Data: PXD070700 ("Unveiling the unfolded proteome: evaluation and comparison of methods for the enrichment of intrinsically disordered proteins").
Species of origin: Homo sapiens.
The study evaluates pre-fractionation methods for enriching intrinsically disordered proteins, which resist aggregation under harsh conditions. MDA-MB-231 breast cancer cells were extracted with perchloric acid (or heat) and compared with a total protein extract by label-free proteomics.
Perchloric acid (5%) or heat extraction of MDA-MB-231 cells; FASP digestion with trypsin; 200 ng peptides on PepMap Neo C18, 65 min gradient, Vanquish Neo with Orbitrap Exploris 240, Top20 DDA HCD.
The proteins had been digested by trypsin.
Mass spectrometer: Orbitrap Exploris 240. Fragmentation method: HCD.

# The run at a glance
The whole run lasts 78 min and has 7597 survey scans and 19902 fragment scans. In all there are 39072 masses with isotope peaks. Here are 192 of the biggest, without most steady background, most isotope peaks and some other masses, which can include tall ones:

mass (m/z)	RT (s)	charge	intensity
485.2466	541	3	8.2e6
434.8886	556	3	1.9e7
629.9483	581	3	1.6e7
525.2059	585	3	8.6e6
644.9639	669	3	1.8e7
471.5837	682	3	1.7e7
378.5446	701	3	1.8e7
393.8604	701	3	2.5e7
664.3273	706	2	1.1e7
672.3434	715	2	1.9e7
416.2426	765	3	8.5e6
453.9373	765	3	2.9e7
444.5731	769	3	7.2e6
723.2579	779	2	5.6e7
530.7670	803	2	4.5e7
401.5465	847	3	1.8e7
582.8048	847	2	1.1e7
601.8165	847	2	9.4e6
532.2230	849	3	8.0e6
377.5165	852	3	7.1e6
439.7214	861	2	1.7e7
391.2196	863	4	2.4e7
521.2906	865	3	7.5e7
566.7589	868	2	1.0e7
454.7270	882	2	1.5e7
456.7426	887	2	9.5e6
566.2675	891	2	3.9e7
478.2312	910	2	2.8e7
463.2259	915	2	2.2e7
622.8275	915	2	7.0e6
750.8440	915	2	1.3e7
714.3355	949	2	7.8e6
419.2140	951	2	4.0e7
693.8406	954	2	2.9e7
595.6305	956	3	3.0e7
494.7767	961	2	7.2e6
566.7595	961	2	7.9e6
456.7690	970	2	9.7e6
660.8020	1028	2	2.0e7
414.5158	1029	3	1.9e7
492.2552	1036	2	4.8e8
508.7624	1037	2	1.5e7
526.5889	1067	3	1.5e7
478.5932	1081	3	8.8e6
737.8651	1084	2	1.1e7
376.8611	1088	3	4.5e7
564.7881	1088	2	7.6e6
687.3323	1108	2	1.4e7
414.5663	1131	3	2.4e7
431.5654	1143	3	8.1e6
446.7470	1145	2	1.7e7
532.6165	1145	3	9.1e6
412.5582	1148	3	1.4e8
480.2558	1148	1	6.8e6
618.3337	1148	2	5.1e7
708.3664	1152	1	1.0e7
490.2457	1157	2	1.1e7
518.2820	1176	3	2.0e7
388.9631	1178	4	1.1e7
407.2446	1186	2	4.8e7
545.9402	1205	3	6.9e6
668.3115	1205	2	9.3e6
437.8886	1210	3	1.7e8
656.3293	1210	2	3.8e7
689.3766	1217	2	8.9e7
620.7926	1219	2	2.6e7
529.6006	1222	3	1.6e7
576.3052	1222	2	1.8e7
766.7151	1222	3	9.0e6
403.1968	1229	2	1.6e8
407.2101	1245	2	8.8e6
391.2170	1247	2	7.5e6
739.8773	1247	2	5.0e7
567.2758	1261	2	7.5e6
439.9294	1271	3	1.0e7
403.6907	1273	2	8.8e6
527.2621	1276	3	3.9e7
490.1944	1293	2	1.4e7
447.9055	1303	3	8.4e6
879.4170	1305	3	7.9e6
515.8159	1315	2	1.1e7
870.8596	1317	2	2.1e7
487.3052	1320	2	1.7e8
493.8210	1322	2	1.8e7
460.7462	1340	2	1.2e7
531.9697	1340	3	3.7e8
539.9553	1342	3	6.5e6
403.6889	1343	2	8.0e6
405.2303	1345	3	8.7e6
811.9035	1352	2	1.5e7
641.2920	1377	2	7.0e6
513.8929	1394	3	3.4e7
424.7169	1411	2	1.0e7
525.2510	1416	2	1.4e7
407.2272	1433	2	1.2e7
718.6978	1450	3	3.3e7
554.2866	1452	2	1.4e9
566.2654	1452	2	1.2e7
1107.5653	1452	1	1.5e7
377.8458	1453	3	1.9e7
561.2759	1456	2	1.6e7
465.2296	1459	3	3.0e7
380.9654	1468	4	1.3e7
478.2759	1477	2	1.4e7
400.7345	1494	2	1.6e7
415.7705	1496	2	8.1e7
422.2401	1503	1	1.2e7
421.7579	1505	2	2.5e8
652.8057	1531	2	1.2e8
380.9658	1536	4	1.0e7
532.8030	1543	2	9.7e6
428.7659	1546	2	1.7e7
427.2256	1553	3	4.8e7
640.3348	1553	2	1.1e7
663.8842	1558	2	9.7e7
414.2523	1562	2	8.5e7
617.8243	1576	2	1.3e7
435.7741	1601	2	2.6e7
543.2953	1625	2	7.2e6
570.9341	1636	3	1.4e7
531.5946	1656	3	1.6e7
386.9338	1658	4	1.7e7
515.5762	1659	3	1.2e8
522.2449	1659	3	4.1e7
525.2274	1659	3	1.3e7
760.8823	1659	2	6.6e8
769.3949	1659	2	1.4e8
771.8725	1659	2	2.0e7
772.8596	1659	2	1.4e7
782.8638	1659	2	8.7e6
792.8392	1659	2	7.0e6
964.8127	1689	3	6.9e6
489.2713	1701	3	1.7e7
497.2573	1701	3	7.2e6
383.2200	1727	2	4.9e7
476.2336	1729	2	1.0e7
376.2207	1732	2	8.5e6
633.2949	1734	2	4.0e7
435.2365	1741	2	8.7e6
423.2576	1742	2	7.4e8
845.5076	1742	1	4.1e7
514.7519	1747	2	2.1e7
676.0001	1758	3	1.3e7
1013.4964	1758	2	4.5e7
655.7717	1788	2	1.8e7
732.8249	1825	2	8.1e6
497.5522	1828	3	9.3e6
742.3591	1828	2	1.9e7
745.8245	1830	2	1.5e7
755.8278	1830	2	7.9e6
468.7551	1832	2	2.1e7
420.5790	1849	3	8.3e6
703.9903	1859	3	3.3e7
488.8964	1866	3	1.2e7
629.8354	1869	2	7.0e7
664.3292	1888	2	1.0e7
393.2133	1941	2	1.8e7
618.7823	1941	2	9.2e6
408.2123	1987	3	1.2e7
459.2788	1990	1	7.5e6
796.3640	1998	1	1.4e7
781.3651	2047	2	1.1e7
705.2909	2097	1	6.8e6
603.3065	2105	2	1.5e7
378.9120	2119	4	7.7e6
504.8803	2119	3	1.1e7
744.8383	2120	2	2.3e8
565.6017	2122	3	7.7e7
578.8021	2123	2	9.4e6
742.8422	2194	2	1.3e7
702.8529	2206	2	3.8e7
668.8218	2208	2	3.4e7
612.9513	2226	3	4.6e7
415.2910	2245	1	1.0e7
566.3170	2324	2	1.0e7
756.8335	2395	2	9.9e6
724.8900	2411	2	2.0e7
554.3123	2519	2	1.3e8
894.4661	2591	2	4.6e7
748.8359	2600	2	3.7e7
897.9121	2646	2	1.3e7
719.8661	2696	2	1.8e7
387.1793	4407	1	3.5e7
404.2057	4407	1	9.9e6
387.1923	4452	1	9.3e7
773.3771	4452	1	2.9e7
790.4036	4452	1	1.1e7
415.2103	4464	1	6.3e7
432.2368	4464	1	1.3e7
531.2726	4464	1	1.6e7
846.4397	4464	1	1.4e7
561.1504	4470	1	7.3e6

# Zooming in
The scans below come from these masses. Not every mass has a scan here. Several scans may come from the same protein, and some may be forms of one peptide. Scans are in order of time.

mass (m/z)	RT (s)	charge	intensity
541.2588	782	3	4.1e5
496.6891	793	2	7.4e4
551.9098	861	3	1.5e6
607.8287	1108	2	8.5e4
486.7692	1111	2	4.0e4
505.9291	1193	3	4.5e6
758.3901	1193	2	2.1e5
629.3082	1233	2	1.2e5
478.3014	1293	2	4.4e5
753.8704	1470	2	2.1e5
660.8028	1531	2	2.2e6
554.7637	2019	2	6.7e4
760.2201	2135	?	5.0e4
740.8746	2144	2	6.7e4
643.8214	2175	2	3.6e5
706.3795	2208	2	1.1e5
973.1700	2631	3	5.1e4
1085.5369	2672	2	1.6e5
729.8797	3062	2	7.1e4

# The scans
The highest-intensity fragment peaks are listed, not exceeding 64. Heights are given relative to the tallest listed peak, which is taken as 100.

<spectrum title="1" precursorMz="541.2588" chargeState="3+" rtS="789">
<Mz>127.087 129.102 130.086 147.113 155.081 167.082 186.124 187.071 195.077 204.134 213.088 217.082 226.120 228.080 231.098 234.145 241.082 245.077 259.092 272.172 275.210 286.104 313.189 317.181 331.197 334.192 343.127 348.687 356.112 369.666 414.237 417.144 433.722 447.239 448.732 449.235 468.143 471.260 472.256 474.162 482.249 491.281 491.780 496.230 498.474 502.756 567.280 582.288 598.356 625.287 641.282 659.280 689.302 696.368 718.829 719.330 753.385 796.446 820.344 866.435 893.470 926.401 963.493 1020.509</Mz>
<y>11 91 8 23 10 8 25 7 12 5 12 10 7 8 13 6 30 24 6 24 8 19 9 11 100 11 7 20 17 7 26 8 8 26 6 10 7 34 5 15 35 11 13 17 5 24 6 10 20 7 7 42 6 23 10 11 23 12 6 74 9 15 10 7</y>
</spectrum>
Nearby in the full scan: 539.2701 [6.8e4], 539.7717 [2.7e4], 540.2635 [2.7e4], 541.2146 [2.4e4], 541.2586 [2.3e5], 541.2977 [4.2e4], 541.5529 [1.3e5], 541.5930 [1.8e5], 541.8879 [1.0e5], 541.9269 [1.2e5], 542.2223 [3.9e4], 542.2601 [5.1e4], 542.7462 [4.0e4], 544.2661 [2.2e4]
Assignments: [(129.102, "y(1)-H2O"), (130.086, "y(1)-NH3"), (147.113, "y(1)"), (186.124, "b(2)"), (204.134, "y(2)"), (317.181, "y(3)"), (348.687, "y(7)²⁺"), (369.666, "b(8)-H2O²⁺"), (414.237, "y(4)"), (417.144, "int PGDM(ox)"), (433.722, "y(9)²⁺"), (471.260, "y(5)"), (474.162, "int PGDM(ox)G"), (482.249, "y(10)²⁺"), (582.288, "y(6)-NH3"), (659.280, "b(7)"), (696.368, "y(7)"), (718.829, "y(15)²⁺"), (719.330, "y(15)²⁺ 13C"), (753.385, "y(8)"), (866.435, "y(9)"), (926.401, "b(10)"), (963.493, "y(10)"), (1020.509, "y(11)")]
Candidates:
  GKPGDM(ox)GPP(ox)GPQGPP(ox)GK (45%)
  GKP(ox)GDMGPP(ox)GPQGPP(ox)GK (40%)
Too few site-determining ions to place the modification firmly.
Protein: Collagen alpha-1(XIII) chain (COL13A1, Q5TAT6)

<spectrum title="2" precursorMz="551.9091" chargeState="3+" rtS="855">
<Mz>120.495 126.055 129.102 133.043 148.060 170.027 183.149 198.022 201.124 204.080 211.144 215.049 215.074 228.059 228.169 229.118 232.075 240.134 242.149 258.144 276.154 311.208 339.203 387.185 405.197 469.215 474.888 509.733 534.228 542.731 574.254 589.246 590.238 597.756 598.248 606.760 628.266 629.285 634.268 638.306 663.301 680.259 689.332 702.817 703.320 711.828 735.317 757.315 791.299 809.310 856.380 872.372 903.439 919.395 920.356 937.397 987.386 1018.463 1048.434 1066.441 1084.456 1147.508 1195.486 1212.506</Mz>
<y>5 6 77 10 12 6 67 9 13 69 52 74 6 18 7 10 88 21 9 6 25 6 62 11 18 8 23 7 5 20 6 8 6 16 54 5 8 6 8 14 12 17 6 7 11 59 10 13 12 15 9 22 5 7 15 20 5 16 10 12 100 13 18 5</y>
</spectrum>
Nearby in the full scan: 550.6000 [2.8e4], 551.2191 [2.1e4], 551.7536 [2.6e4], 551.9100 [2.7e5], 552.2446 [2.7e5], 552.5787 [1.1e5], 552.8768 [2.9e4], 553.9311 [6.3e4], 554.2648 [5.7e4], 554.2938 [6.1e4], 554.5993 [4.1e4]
Assignments: [(133.043, "imm C(cam)"), (148.060, "y(1)"), (183.149, "int PL-CO"), (204.080, "a(2)"), (211.144, "int PL"), (232.075, "b(2)"), (242.149, "int LQ"), (258.144, "y(2)-H2O"), (276.154, "y(2)"), (339.203, "int PLQ"), (387.185, "y(3)-H2O"), (405.197, "y(3)"), (474.888, "y(12)³⁺"), (542.731, "y(9)²⁺"), (597.756, "y(10)-H2O²⁺"), (598.248, "y(10)-NH3²⁺"), (606.760, "y(10)²⁺"), (634.268, "y(5)"), (663.301, "y(11)²⁺"), (680.259, "int PDHTND"), (702.817, "y(12)-H2O²⁺"), (703.320, "y(12)-NH3²⁺"), (711.828, "y(12)²⁺"), (735.317, "y(6)"), (872.372, "y(7)"), (1066.441, "y(9)-H2O"), (1084.456, "y(9)"), (1195.486, "y(10)-NH3"), (1212.506, "y(10)")]
Candidates:
  AC(cam)PLQPDHTNDEKE (99%)
Protein: PCNA-associated factor (PCLAF, Q15004)

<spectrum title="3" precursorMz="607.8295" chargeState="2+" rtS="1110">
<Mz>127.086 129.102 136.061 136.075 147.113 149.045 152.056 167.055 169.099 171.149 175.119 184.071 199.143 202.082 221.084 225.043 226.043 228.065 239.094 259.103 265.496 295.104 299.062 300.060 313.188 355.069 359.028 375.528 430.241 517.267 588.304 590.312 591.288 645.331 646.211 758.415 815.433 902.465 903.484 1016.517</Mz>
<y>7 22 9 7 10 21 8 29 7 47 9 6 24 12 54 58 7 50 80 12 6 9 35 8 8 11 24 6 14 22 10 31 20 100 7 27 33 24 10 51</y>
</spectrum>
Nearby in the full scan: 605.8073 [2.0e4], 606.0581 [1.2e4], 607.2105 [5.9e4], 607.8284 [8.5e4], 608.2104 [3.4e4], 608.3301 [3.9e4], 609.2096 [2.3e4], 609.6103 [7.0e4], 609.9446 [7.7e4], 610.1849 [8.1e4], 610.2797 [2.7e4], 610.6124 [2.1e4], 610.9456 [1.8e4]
Assignments: [(171.149, "a(2)"), (175.119, "y(1)"), (199.143, "b(2)"), (259.103, "int NSG"), (313.188, "b(3)"), (430.241, "y(4)"), (517.267, "y(5)"), (588.304, "y(6)"), (645.331, "y(7)"), (758.415, "y(8)"), (815.433, "y(9)"), (902.465, "y(10)"), (1016.517, "y(11)")]
Candidates:
  VVNSGLGASPASR (99%)
Protein: Epithelial-stromal interaction protein 1 (EPSTI1, Q96J88)

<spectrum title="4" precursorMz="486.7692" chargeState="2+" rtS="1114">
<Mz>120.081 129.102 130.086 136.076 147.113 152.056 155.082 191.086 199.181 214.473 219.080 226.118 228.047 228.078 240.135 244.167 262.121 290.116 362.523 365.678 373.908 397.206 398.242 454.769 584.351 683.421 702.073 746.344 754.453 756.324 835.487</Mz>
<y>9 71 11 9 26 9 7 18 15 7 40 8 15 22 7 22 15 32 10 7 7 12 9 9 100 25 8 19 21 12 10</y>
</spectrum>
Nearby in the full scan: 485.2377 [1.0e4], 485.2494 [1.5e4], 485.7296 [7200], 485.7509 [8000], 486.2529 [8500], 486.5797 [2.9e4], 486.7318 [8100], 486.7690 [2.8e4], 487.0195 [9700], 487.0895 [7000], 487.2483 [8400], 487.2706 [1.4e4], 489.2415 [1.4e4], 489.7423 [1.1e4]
Assignments: [(155.082, "b(2)-CH4SO"), (191.086, "a(2)"), (219.080, "b(2)"), (226.118, "b(3)-CH4SO"), (262.121, "a(3)"), (290.116, "b(3)"), (454.769, "p-CH4SO²⁺"), (584.351, "y(6)"), (683.421, "y(7)"), (754.453, "y(8)")]
Candidates:
  M(ox)AAVPVAAAR (90%)
Protein: Cell cycle regulator of non-homologous end joining (CYREN, Q9BWK5)

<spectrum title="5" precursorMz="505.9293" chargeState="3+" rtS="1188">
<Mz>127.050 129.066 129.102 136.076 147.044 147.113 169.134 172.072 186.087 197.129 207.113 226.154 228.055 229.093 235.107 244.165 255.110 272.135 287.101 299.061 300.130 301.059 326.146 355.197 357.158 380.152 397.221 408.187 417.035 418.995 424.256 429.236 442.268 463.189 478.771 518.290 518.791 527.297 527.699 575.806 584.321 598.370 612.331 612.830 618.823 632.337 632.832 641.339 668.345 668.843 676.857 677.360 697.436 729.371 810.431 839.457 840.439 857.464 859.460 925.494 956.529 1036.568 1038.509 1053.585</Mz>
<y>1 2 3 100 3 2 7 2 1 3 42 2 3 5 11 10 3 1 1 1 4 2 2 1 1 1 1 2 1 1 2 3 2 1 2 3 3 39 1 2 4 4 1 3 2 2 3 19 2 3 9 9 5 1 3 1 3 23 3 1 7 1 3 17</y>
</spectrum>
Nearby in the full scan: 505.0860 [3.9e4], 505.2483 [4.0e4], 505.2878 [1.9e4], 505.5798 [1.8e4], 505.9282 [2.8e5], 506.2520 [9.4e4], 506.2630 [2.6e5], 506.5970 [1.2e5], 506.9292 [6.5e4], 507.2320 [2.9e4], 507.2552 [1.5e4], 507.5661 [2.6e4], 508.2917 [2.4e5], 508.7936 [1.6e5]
Assignments: [(129.066, "int AG"), (129.102, "y(1)-H2O"), (136.076, "imm Y"), (147.113, "y(1)"), (169.134, "int PV-CO"), (172.072, "int GN"), (186.087, "int AGG"), (197.129, "int PV"), (207.113, "a(2)"), (226.154, "y(2)-H2O"), (229.093, "int GGN"), (235.107, "b(2)"), (244.165, "y(2)"), (300.130, "int AGGN"), (326.146, "int GGNP"), (357.158, "int PVC(cam)"), (424.256, "y(4)-H2O"), (429.236, "y(7)²⁺"), (442.268, "y(4)"), (463.189, "b(5)"), (478.771, "y(8)²⁺"), (518.290, "y(9)-H2O²⁺"), (518.791, "y(9)-H2O²⁺ 13C"), (527.297, "y(9)²⁺"), (575.806, "y(10)-NH3²⁺"), (584.321, "y(10)²⁺"), (598.370, "y(5)"), (612.331, "int PVC(cam)VR"), (612.830, "y(11)²⁺"), (632.337, "y(12)-H2O²⁺"), (632.832, "y(12)-NH3²⁺"), (641.339, "y(12)²⁺"), (668.345, "y(13)-NH3²⁺"), (668.843, "y(13)-NH3²⁺ 13C"), (676.857, "y(13)²⁺"), (677.360, "y(13)²⁺ 13C"), (697.436, "y(6)"), (839.457, "y(7)-H2O"), (840.439, "y(7)-NH3"), (857.464, "y(7)"), (956.529, "y(8)"), (1036.568, "y(9)-NH3"), (1053.585, "y(9)")]
Candidates:
  YAGGNPVC(cam)VRPTPK (99%)
Protein: PCNA-associated factor (PCLAF, Q15004)

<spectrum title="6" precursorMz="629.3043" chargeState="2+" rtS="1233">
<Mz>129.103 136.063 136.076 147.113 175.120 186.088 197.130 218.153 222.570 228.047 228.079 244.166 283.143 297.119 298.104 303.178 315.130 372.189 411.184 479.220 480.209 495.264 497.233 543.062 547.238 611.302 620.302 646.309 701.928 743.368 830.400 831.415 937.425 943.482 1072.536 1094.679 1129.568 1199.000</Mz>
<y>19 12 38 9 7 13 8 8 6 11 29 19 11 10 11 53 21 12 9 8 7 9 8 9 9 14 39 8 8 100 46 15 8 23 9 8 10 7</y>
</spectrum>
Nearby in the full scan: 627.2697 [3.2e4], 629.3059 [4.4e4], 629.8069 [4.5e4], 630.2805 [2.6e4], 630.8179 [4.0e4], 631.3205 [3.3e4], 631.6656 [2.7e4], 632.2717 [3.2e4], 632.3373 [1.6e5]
Assignments: [(175.120, "y(1)"), (186.088, "b(2)"), (197.130, "int PV"), (297.119, "b(3)-H2O"), (298.104, "b(3)-NH3"), (303.178, "y(2)"), (315.130, "b(3)"), (372.189, "y(6)²⁺"), (411.184, "b(4)-NH3"), (497.233, "b(5)-H2O"), (547.238, "y(4)"), (620.302, "p-H2O²⁺"), (646.309, "y(5)"), (743.368, "y(6)"), (830.400, "y(7)"), (937.425, "b(9)-H2O"), (943.482, "y(8)"), (1072.536, "y(9)"), (1129.568, "y(10)")]
Candidates:
  QGELSPVEDQR (99%)
Protein: Epithelial-stromal interaction protein 1 (EPSTI1, Q96J88)

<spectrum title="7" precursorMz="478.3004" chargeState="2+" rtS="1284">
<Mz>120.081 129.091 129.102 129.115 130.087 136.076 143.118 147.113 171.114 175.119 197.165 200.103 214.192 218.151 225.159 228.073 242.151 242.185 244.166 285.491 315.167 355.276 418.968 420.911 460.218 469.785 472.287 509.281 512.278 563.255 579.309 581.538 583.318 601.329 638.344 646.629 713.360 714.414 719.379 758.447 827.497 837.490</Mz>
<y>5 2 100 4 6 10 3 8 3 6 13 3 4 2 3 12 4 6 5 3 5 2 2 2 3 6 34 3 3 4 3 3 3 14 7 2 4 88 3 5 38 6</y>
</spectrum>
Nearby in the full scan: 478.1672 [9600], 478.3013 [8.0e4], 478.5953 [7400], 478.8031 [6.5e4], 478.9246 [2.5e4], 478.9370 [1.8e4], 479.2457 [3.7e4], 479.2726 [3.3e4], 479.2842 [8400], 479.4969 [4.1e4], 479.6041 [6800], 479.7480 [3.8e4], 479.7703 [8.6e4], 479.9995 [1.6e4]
Assignments: [(129.115, "imm R"), (175.119, "y(1)"), (214.192, "a(2)"), (225.159, "b(2)-NH3"), (242.185, "b(2)"), (355.276, "b(3)"), (469.785, "p-NH3²⁺"), (583.318, "y(5)-H2O"), (601.329, "y(5)"), (714.414, "y(6)"), (827.497, "y(7)")]
Candidates:
  KILLSPER (90%)
Protein: DNA-directed RNA polymerase II subunit RPB1 (POLR2A, P24928)

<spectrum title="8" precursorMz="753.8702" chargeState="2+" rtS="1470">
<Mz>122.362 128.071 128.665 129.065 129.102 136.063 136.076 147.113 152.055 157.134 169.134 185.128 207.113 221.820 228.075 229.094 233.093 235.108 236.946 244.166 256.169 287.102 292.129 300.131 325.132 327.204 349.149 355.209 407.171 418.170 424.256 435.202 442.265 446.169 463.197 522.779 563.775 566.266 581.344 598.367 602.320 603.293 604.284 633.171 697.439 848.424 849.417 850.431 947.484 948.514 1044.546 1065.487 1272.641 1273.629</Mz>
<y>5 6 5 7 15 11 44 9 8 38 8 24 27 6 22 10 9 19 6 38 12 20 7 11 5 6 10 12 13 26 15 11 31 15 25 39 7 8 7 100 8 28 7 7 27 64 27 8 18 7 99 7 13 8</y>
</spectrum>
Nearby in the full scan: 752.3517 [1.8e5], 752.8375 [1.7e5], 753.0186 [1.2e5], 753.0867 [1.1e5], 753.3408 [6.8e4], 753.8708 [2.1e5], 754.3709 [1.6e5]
Against scan 5, the neutral mass is about 9.04 Da lighter. Shared peaks include scan 5's b(2), b(5), y(1), y(2), y(4), y(5) and y(6). Shifted by that mass, divided by the ion's charge: scan 5's y(7) to 848.424, y(8) to 947.484, y(9) to 1044.546, y(9)²⁺ to 522.779.
Assignments: [(129.065, "int AG"), (129.102, "y(1)-H2O"), (136.076, "imm Y"), (147.113, "y(1)"), (207.113, "a(2)"), (229.094, "int GGN"), (235.108, "b(2)"), (244.166, "y(2)"), (292.129, "b(3)"), (300.131, "int AGGN"), (327.204, "y(3)-H2O"), (349.149, "b(4)"), (355.209, "int RPT"), (407.171, "int C(triox)VR"), (424.256, "y(4)-H2O"), (435.202, "a(5)"), (442.265, "y(4)"), (446.169, "b(5)-NH3"), (463.197, "b(5)"), (522.779, "y(9)²⁺"), (581.344, "y(5)-NH3"), (598.367, "y(5)"), (603.293, "int PVC(triox)VR"), (697.439, "y(6)"), (848.424, "y(7)"), (947.484, "y(8)"), (1044.546, "y(9)"), (1065.487, "b(10)"), (1272.641, "y(12)")]
Candidates:
  YAGGNPVC(triox)VRPTPK (90%)
Protein: PCNA-associated factor (PCLAF, Q15004)

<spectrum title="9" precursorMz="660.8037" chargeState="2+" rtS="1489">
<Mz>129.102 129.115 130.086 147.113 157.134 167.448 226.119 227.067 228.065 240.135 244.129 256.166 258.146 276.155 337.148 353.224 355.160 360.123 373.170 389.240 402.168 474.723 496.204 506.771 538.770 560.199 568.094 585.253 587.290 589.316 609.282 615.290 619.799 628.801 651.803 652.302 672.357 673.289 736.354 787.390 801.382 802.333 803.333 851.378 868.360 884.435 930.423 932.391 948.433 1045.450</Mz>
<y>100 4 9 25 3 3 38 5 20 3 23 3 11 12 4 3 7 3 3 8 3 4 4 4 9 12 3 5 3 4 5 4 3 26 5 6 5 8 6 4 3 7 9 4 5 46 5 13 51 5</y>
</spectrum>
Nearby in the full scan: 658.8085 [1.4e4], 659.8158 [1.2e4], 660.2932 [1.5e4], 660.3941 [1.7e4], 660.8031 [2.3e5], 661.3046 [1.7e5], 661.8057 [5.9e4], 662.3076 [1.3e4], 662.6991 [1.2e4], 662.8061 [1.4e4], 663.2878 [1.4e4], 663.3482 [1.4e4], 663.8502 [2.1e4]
Assignments: [(129.102, "y(1)-H2O"), (130.086, "y(1)-NH3"), (147.113, "y(1)"), (227.067, "b(2)-H2O"), (258.146, "y(2)-H2O"), (276.155, "y(2)"), (355.160, "b(3)-H2O"), (360.123, "int PDM(ox)"), (373.170, "b(3)"), (389.240, "y(3)"), (402.168, "b(7)²⁺"), (474.723, "y(8)²⁺"), (506.771, "y(9)-CH4SO²⁺"), (538.770, "y(9)²⁺"), (560.199, "int PDM(ox)AE"), (585.253, "b(5)"), (589.316, "y(5)"), (628.801, "p-CH4SO²⁺"), (651.803, "p-H2O²⁺"), (652.302, "p-NH3²⁺"), (672.357, "y(6)-CH4SO"), (673.289, "int PDM(ox)AEI"), (736.354, "y(6)"), (803.333, "b(7)"), (851.378, "y(7)"), (884.435, "y(8)-CH4SO"), (930.423, "y(8)-H2O"), (948.433, "y(8)"), (1045.450, "b(9)")]
Candidates:
  (ac)-SDKPDM(ox)AEIEK (99%)
Protein: Thymosin beta-4 (TMSB4X, P62328)

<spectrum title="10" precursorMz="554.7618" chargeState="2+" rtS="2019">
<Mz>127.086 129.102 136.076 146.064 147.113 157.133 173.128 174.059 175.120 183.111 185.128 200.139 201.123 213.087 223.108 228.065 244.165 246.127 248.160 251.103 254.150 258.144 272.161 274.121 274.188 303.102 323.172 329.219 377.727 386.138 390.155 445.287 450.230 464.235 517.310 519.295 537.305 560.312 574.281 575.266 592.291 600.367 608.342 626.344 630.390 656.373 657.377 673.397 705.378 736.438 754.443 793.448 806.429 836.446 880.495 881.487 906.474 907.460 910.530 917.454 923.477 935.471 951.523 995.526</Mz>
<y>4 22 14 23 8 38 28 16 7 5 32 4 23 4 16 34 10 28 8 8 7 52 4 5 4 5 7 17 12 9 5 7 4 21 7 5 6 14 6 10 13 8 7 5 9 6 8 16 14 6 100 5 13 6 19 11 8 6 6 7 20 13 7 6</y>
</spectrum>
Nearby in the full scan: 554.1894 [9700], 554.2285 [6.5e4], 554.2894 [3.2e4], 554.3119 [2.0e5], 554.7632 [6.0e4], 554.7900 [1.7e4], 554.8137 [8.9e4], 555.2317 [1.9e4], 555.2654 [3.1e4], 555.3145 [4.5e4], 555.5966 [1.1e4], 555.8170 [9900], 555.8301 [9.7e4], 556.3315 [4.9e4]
Assignments: [(129.102, "y(1)-H2O"), (146.064, "a(1)"), (147.113, "y(1)"), (174.059, "b(1)"), (248.160, "y(2)"), (303.102, "b(2)"), (386.138, "b(3)-H2O"), (464.235, "y(4)"), (574.281, "y(5)-H2O"), (575.266, "y(5)-NH3"), (592.291, "y(5)"), (705.378, "y(6)"), (806.429, "y(7)"), (917.454, "y(8)-H2O"), (935.471, "y(8)")]
Candidates:
  (ac)-METLQSETK (99%)
Protein: Cell cycle regulator of non-homologous end joining (CYREN, Q9BWK5)

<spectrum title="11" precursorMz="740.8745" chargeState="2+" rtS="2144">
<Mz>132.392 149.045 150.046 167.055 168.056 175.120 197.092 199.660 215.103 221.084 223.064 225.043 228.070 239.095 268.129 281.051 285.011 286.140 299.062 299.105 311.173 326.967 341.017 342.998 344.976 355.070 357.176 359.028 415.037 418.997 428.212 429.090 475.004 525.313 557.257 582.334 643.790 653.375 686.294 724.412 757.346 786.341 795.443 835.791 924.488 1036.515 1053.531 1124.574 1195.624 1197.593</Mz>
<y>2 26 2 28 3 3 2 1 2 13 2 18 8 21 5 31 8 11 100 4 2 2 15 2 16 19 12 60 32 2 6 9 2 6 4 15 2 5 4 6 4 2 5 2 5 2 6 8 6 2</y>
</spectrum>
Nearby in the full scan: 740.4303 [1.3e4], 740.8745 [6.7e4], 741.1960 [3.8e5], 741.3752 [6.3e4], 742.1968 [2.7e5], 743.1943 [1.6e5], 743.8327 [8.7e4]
Assignments: [(175.120, "y(1)"), (197.092, "b(2)-H2O"), (215.103, "b(2)"), (268.129, "b(3)-H2O"), (286.140, "b(3)"), (357.176, "b(4)"), (557.257, "b(6)"), (924.488, "y(9)"), (1124.574, "y(11)"), (1195.624, "y(12)")]
Candidates:
  DVAAEAGVSKYTGGR (55%)
  DVAAAEGVSKYTGGR (30%)
The peaks leave doubt about the order of one residue pair.
Protein: Cartilage acidic protein 1 (CRTAC1, Q9NQ79), if the peptide is right

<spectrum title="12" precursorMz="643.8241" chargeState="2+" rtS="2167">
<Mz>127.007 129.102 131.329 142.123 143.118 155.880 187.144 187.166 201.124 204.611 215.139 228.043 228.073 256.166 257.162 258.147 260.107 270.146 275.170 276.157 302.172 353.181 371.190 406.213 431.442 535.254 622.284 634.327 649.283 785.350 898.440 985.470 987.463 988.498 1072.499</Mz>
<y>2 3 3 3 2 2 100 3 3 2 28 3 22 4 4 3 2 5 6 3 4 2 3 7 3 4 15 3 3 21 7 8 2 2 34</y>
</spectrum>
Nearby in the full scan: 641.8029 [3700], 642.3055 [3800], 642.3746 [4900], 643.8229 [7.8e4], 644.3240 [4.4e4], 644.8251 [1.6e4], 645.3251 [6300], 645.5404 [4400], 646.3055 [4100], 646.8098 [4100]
Assignments: [(129.102, "y(1)-H2O"), (187.144, "a(2)"), (201.124, "int LS"), (215.139, "b(2)"), (257.162, "y(2)-H2O"), (258.147, "y(2)-NH3"), (260.107, "int MQ"), (275.170, "y(2)"), (302.172, "b(3)"), (371.190, "b(4)-H2O"), (406.213, "y(3)"), (535.254, "y(4)"), (622.284, "y(5)"), (785.350, "y(6)"), (898.440, "y(7)"), (985.470, "y(8)"), (1072.499, "y(9)")]
Candidates:
  TLSSLYSEMQK (90%)
Protein: Osteopetrosis-associated transmembrane protein 1 (OSTM1, Q86WC4)

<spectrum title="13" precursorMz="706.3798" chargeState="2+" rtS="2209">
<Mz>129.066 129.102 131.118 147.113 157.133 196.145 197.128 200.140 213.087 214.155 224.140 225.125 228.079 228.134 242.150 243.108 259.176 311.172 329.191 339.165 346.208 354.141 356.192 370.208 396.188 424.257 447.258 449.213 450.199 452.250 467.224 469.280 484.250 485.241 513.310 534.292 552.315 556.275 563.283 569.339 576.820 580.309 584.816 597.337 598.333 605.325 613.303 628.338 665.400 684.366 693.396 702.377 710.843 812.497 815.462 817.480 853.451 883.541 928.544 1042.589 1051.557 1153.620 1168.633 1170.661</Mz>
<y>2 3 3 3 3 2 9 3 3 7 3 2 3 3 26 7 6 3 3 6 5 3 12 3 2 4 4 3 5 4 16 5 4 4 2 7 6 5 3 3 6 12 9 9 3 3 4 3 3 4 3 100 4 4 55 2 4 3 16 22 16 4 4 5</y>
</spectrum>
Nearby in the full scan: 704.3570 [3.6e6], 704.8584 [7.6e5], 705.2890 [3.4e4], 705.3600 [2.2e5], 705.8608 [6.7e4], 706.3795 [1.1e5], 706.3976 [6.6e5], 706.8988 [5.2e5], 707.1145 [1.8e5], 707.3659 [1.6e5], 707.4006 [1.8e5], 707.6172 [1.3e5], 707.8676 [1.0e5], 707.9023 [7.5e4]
Assignments: [(129.102, "a(2)"), (329.191, "y(3)"), (339.165, "b(4)-H2O"), (396.188, "b(5)-H2O"), (584.816, "y(12)²⁺"), (628.338, "y(13)²⁺"), (812.497, "y(8)"), (883.541, "y(9)"), (1168.633, "y(12)")]
Candidates:
  VGSP(ox)GDAGLSIIGPR (40%)
  LQADGVYLNKYK (10%)
More than one sequence is compatible with the scan.
Protein: Collagen alpha-1(XIII) chain (COL13A1, Q5TAT6), if the peptide is right

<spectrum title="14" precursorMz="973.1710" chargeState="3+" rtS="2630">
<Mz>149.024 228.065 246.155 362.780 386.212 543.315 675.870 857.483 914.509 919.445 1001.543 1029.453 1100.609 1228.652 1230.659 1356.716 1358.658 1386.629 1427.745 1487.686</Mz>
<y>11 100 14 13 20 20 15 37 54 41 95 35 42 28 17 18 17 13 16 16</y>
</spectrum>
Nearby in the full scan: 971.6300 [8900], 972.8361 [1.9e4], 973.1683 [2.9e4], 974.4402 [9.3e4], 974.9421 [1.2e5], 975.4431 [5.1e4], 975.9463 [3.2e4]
Assignments: [(246.155, "y(2)"), (543.315, "b(6)"), (857.483, "y(8)"), (914.509, "y(9)"), (919.445, "b(10)"), (1001.543, "y(10)"), (1100.609, "y(11)"), (1228.652, "y(12)"), (1356.716, "y(13)"), (1358.658, "b(15)-H2O"), (1427.745, "y(14)")]
Candidates:
  ATTLGVSSDSPGTTTLAQQVSGPVNTTVAR with an M+1 precursor (90%)
Protein: Podocalyxin (PODXL, O00592)

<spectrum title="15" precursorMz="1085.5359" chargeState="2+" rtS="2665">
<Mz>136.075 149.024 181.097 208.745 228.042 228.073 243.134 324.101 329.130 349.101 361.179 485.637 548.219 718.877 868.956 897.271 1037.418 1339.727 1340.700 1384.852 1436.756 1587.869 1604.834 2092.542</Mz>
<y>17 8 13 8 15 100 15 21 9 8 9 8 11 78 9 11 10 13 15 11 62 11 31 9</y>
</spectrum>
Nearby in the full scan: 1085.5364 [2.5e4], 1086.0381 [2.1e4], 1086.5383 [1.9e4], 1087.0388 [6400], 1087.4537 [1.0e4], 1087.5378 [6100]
Assignments: [(136.075, "imm Y"), (243.134, "b(2)"), (324.101, "int YC(cam)"), (329.130, "int C(cam)PA"), (361.179, "y(3)"), (548.219, "b(4)-H2O"), (718.877, "y(13)²⁺"), (1436.756, "y(13)"), (1604.834, "y(15)")]
Candidates:
  EIYC(cam)PAPPQIDNGIIQGER (60%)
Protein: Complement decay-accelerating factor (CD55, P08174), if the peptide is right

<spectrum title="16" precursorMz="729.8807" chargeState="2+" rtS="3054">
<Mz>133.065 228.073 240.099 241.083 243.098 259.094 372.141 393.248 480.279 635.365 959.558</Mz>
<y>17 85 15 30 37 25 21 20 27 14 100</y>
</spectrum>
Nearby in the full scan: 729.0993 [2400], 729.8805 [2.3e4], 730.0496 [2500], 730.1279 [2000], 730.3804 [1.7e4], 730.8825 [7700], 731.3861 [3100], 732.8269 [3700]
Assignments: [(241.083, "int EE-H2O"), (243.098, "b(2)"), (259.094, "int EE"), (372.141, "b(3)"), (393.248, "y(3)"), (480.279, "y(8)²⁺"), (635.365, "y(5)"), (959.558, "y(8)")]
Candidates:
  (ac)-AEEQPQVELFVK (90%)
Protein: Chloride intracellular channel protein 1 (CLIC1, O00299)

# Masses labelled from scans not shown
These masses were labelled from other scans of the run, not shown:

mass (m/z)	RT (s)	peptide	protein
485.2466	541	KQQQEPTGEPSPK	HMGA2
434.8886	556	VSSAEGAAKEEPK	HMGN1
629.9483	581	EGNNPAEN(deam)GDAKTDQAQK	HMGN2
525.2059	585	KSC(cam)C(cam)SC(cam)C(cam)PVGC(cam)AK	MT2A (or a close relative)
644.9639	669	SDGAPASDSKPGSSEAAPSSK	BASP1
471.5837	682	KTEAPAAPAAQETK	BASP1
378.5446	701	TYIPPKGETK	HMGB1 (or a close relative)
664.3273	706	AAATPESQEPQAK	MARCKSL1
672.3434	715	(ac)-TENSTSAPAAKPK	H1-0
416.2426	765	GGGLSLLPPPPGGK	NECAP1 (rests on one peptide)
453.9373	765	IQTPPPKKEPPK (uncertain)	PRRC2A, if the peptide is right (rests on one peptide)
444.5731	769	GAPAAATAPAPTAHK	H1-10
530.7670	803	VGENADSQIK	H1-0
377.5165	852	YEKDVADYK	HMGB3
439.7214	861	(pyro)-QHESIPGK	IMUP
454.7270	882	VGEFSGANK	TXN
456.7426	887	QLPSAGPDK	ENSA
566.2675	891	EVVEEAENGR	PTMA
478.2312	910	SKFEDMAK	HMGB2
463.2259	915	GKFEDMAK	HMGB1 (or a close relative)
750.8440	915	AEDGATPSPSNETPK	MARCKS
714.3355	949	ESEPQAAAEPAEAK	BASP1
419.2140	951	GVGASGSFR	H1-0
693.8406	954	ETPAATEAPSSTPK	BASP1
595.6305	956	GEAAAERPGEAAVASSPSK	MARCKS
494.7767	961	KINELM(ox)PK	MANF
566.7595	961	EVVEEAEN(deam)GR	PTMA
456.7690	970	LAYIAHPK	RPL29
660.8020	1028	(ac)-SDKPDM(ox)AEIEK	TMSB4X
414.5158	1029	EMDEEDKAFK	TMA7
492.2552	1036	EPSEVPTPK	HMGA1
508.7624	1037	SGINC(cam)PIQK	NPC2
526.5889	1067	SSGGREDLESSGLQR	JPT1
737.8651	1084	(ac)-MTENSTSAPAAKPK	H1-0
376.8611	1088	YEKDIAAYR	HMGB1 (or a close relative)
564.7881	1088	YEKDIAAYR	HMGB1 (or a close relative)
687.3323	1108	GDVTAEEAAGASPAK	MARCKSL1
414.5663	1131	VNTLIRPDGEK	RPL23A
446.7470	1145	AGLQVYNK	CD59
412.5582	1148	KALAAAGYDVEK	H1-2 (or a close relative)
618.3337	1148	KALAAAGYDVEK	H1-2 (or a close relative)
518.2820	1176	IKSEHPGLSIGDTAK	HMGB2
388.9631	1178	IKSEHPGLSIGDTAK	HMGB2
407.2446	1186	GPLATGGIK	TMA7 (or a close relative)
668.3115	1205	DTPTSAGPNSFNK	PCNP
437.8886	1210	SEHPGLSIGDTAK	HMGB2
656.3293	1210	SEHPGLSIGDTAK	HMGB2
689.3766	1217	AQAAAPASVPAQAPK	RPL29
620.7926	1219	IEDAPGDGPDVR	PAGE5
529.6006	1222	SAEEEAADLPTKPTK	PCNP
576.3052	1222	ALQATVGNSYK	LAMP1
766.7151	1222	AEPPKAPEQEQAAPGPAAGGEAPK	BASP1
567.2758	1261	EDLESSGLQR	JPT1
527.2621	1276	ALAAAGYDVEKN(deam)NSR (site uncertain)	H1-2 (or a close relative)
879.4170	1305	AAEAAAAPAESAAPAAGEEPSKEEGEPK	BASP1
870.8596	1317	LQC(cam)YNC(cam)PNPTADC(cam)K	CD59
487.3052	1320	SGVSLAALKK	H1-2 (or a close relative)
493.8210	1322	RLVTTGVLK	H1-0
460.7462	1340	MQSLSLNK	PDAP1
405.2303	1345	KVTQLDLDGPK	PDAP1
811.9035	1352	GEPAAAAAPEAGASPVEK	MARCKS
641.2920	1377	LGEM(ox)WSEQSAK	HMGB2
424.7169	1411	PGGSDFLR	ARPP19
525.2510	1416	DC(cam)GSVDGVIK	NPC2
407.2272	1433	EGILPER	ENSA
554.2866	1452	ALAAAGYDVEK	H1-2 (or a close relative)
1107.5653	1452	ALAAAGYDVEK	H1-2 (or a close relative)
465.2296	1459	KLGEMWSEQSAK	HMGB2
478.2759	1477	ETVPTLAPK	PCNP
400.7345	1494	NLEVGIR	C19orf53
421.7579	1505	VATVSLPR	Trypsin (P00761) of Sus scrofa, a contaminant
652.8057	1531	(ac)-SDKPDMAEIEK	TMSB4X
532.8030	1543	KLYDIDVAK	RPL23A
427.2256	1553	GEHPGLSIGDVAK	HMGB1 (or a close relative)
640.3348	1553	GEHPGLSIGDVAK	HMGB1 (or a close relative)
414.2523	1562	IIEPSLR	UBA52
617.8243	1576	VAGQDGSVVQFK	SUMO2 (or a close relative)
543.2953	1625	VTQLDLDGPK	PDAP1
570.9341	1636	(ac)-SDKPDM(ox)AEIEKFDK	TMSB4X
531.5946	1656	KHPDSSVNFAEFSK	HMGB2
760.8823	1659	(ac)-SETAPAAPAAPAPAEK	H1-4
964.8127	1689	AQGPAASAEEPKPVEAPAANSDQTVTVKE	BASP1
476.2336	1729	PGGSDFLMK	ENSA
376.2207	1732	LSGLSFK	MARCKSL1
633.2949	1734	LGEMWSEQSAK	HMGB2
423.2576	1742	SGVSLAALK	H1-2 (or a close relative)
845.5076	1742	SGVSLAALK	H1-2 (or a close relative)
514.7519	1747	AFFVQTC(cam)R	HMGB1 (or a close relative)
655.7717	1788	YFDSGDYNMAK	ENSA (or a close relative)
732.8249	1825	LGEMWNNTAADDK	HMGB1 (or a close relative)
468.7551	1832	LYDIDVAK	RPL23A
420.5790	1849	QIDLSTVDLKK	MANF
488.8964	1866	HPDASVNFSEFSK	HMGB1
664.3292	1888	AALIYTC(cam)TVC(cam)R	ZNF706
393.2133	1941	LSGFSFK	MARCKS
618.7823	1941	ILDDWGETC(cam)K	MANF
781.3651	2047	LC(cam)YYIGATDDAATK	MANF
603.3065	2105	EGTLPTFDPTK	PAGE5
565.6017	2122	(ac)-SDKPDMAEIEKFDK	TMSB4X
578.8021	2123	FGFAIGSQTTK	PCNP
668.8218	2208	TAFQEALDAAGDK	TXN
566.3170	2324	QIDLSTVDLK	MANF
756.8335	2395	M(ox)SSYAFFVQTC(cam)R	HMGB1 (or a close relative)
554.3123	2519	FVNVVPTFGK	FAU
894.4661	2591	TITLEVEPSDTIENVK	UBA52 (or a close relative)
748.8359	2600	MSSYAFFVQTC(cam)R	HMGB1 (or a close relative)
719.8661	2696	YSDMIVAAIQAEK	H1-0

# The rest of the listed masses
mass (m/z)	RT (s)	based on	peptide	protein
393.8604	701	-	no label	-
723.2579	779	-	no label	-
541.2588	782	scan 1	GKPGDM(ox)GPP(ox)GPQGPP(ox)GK (site uncertain)	COL13A1
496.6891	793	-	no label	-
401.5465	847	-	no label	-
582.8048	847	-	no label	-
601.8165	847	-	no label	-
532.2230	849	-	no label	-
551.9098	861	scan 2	AC(cam)PLQPDHTNDEKE	PCLAF
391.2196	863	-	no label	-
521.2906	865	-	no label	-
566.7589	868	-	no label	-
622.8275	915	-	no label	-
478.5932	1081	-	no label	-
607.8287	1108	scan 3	VVNSGLGASPASR	EPSTI1
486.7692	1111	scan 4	M(ox)AAVPVAAAR	CYREN
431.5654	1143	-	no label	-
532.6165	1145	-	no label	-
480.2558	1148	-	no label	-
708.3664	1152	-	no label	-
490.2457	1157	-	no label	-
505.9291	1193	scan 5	YAGGNPVC(cam)VRPTPK	PCLAF
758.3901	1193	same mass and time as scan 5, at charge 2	YAGGNPVC(cam)VRPTPK	PCLAF
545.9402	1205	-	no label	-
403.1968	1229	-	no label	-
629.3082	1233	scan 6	QGELSPVEDQR	EPSTI1
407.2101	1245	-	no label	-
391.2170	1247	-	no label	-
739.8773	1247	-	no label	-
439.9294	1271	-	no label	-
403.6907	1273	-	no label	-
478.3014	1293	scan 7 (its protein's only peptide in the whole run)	KILLSPER	POLR2A (rests on one peptide)
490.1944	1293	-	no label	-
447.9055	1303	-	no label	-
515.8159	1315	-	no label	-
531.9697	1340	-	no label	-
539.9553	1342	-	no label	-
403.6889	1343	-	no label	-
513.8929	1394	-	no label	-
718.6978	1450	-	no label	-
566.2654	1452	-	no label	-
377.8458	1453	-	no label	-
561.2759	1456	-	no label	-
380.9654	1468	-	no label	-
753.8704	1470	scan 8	YAGGNPVC(triox)VRPTPK	PCLAF
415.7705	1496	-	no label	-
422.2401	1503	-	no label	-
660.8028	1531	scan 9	(ac)-SDKPDM(ox)AEIEK	TMSB4X
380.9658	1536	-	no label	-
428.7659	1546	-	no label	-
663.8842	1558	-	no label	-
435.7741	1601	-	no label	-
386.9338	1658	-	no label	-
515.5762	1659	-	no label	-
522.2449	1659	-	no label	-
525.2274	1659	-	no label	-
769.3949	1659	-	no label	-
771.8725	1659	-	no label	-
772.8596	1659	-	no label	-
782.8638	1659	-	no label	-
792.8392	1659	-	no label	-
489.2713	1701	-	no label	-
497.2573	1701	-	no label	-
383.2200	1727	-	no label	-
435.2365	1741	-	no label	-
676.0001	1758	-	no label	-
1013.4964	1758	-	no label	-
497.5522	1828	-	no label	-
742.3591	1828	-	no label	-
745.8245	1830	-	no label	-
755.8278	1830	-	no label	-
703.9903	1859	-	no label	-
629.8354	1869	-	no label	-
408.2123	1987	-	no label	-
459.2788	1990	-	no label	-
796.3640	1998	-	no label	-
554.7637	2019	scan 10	(ac)-METLQSETK	CYREN
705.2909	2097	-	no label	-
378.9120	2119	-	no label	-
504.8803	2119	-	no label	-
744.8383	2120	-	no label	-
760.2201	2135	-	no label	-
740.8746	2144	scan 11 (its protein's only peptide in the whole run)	DVAAEAGVSKYTGGR (uncertain)	CRTAC1, if the peptide is right (rests on one peptide)
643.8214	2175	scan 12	TLSSLYSEMQK	OSTM1
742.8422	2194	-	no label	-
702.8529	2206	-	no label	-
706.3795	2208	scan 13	VGSP(ox)GDAGLSIIGPR (only a guess)	COL13A1, if the peptide is right
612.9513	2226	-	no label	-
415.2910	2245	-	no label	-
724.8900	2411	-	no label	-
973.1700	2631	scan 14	ATTLGVSSDSPGTTTLAQQVSGPVNTTVAR with an M+1 precursor	PODXL
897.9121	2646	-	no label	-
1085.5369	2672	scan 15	EIYC(cam)PAPPQIDNGIIQGER (uncertain)	CD55, if the peptide is right
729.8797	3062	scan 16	(ac)-AEEQPQVELFVK	CLIC1
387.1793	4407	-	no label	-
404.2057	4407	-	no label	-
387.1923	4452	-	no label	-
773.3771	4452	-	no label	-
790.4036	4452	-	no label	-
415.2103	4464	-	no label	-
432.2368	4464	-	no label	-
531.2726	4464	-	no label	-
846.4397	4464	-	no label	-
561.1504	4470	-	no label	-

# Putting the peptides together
- Scans 2, 5 and 8: 2 peptides of PCNA-associated factor (PCLAF, Q15004). These scans cover residues 47-60 and 98-111 of its 111 residues.
- Scans 3 and 6: 2 peptides of Epithelial-stromal interaction protein 1 (EPSTI1, Q96J88). These scans cover residues 7-19 and 31-41 of its 318 residues.
- Scans 4 and 10: 2 peptides of Cell cycle regulator of non-homologous end joining (CYREN, Q9BWK5). These scans cover residues 1-9 and 37-46 of its 157 residues.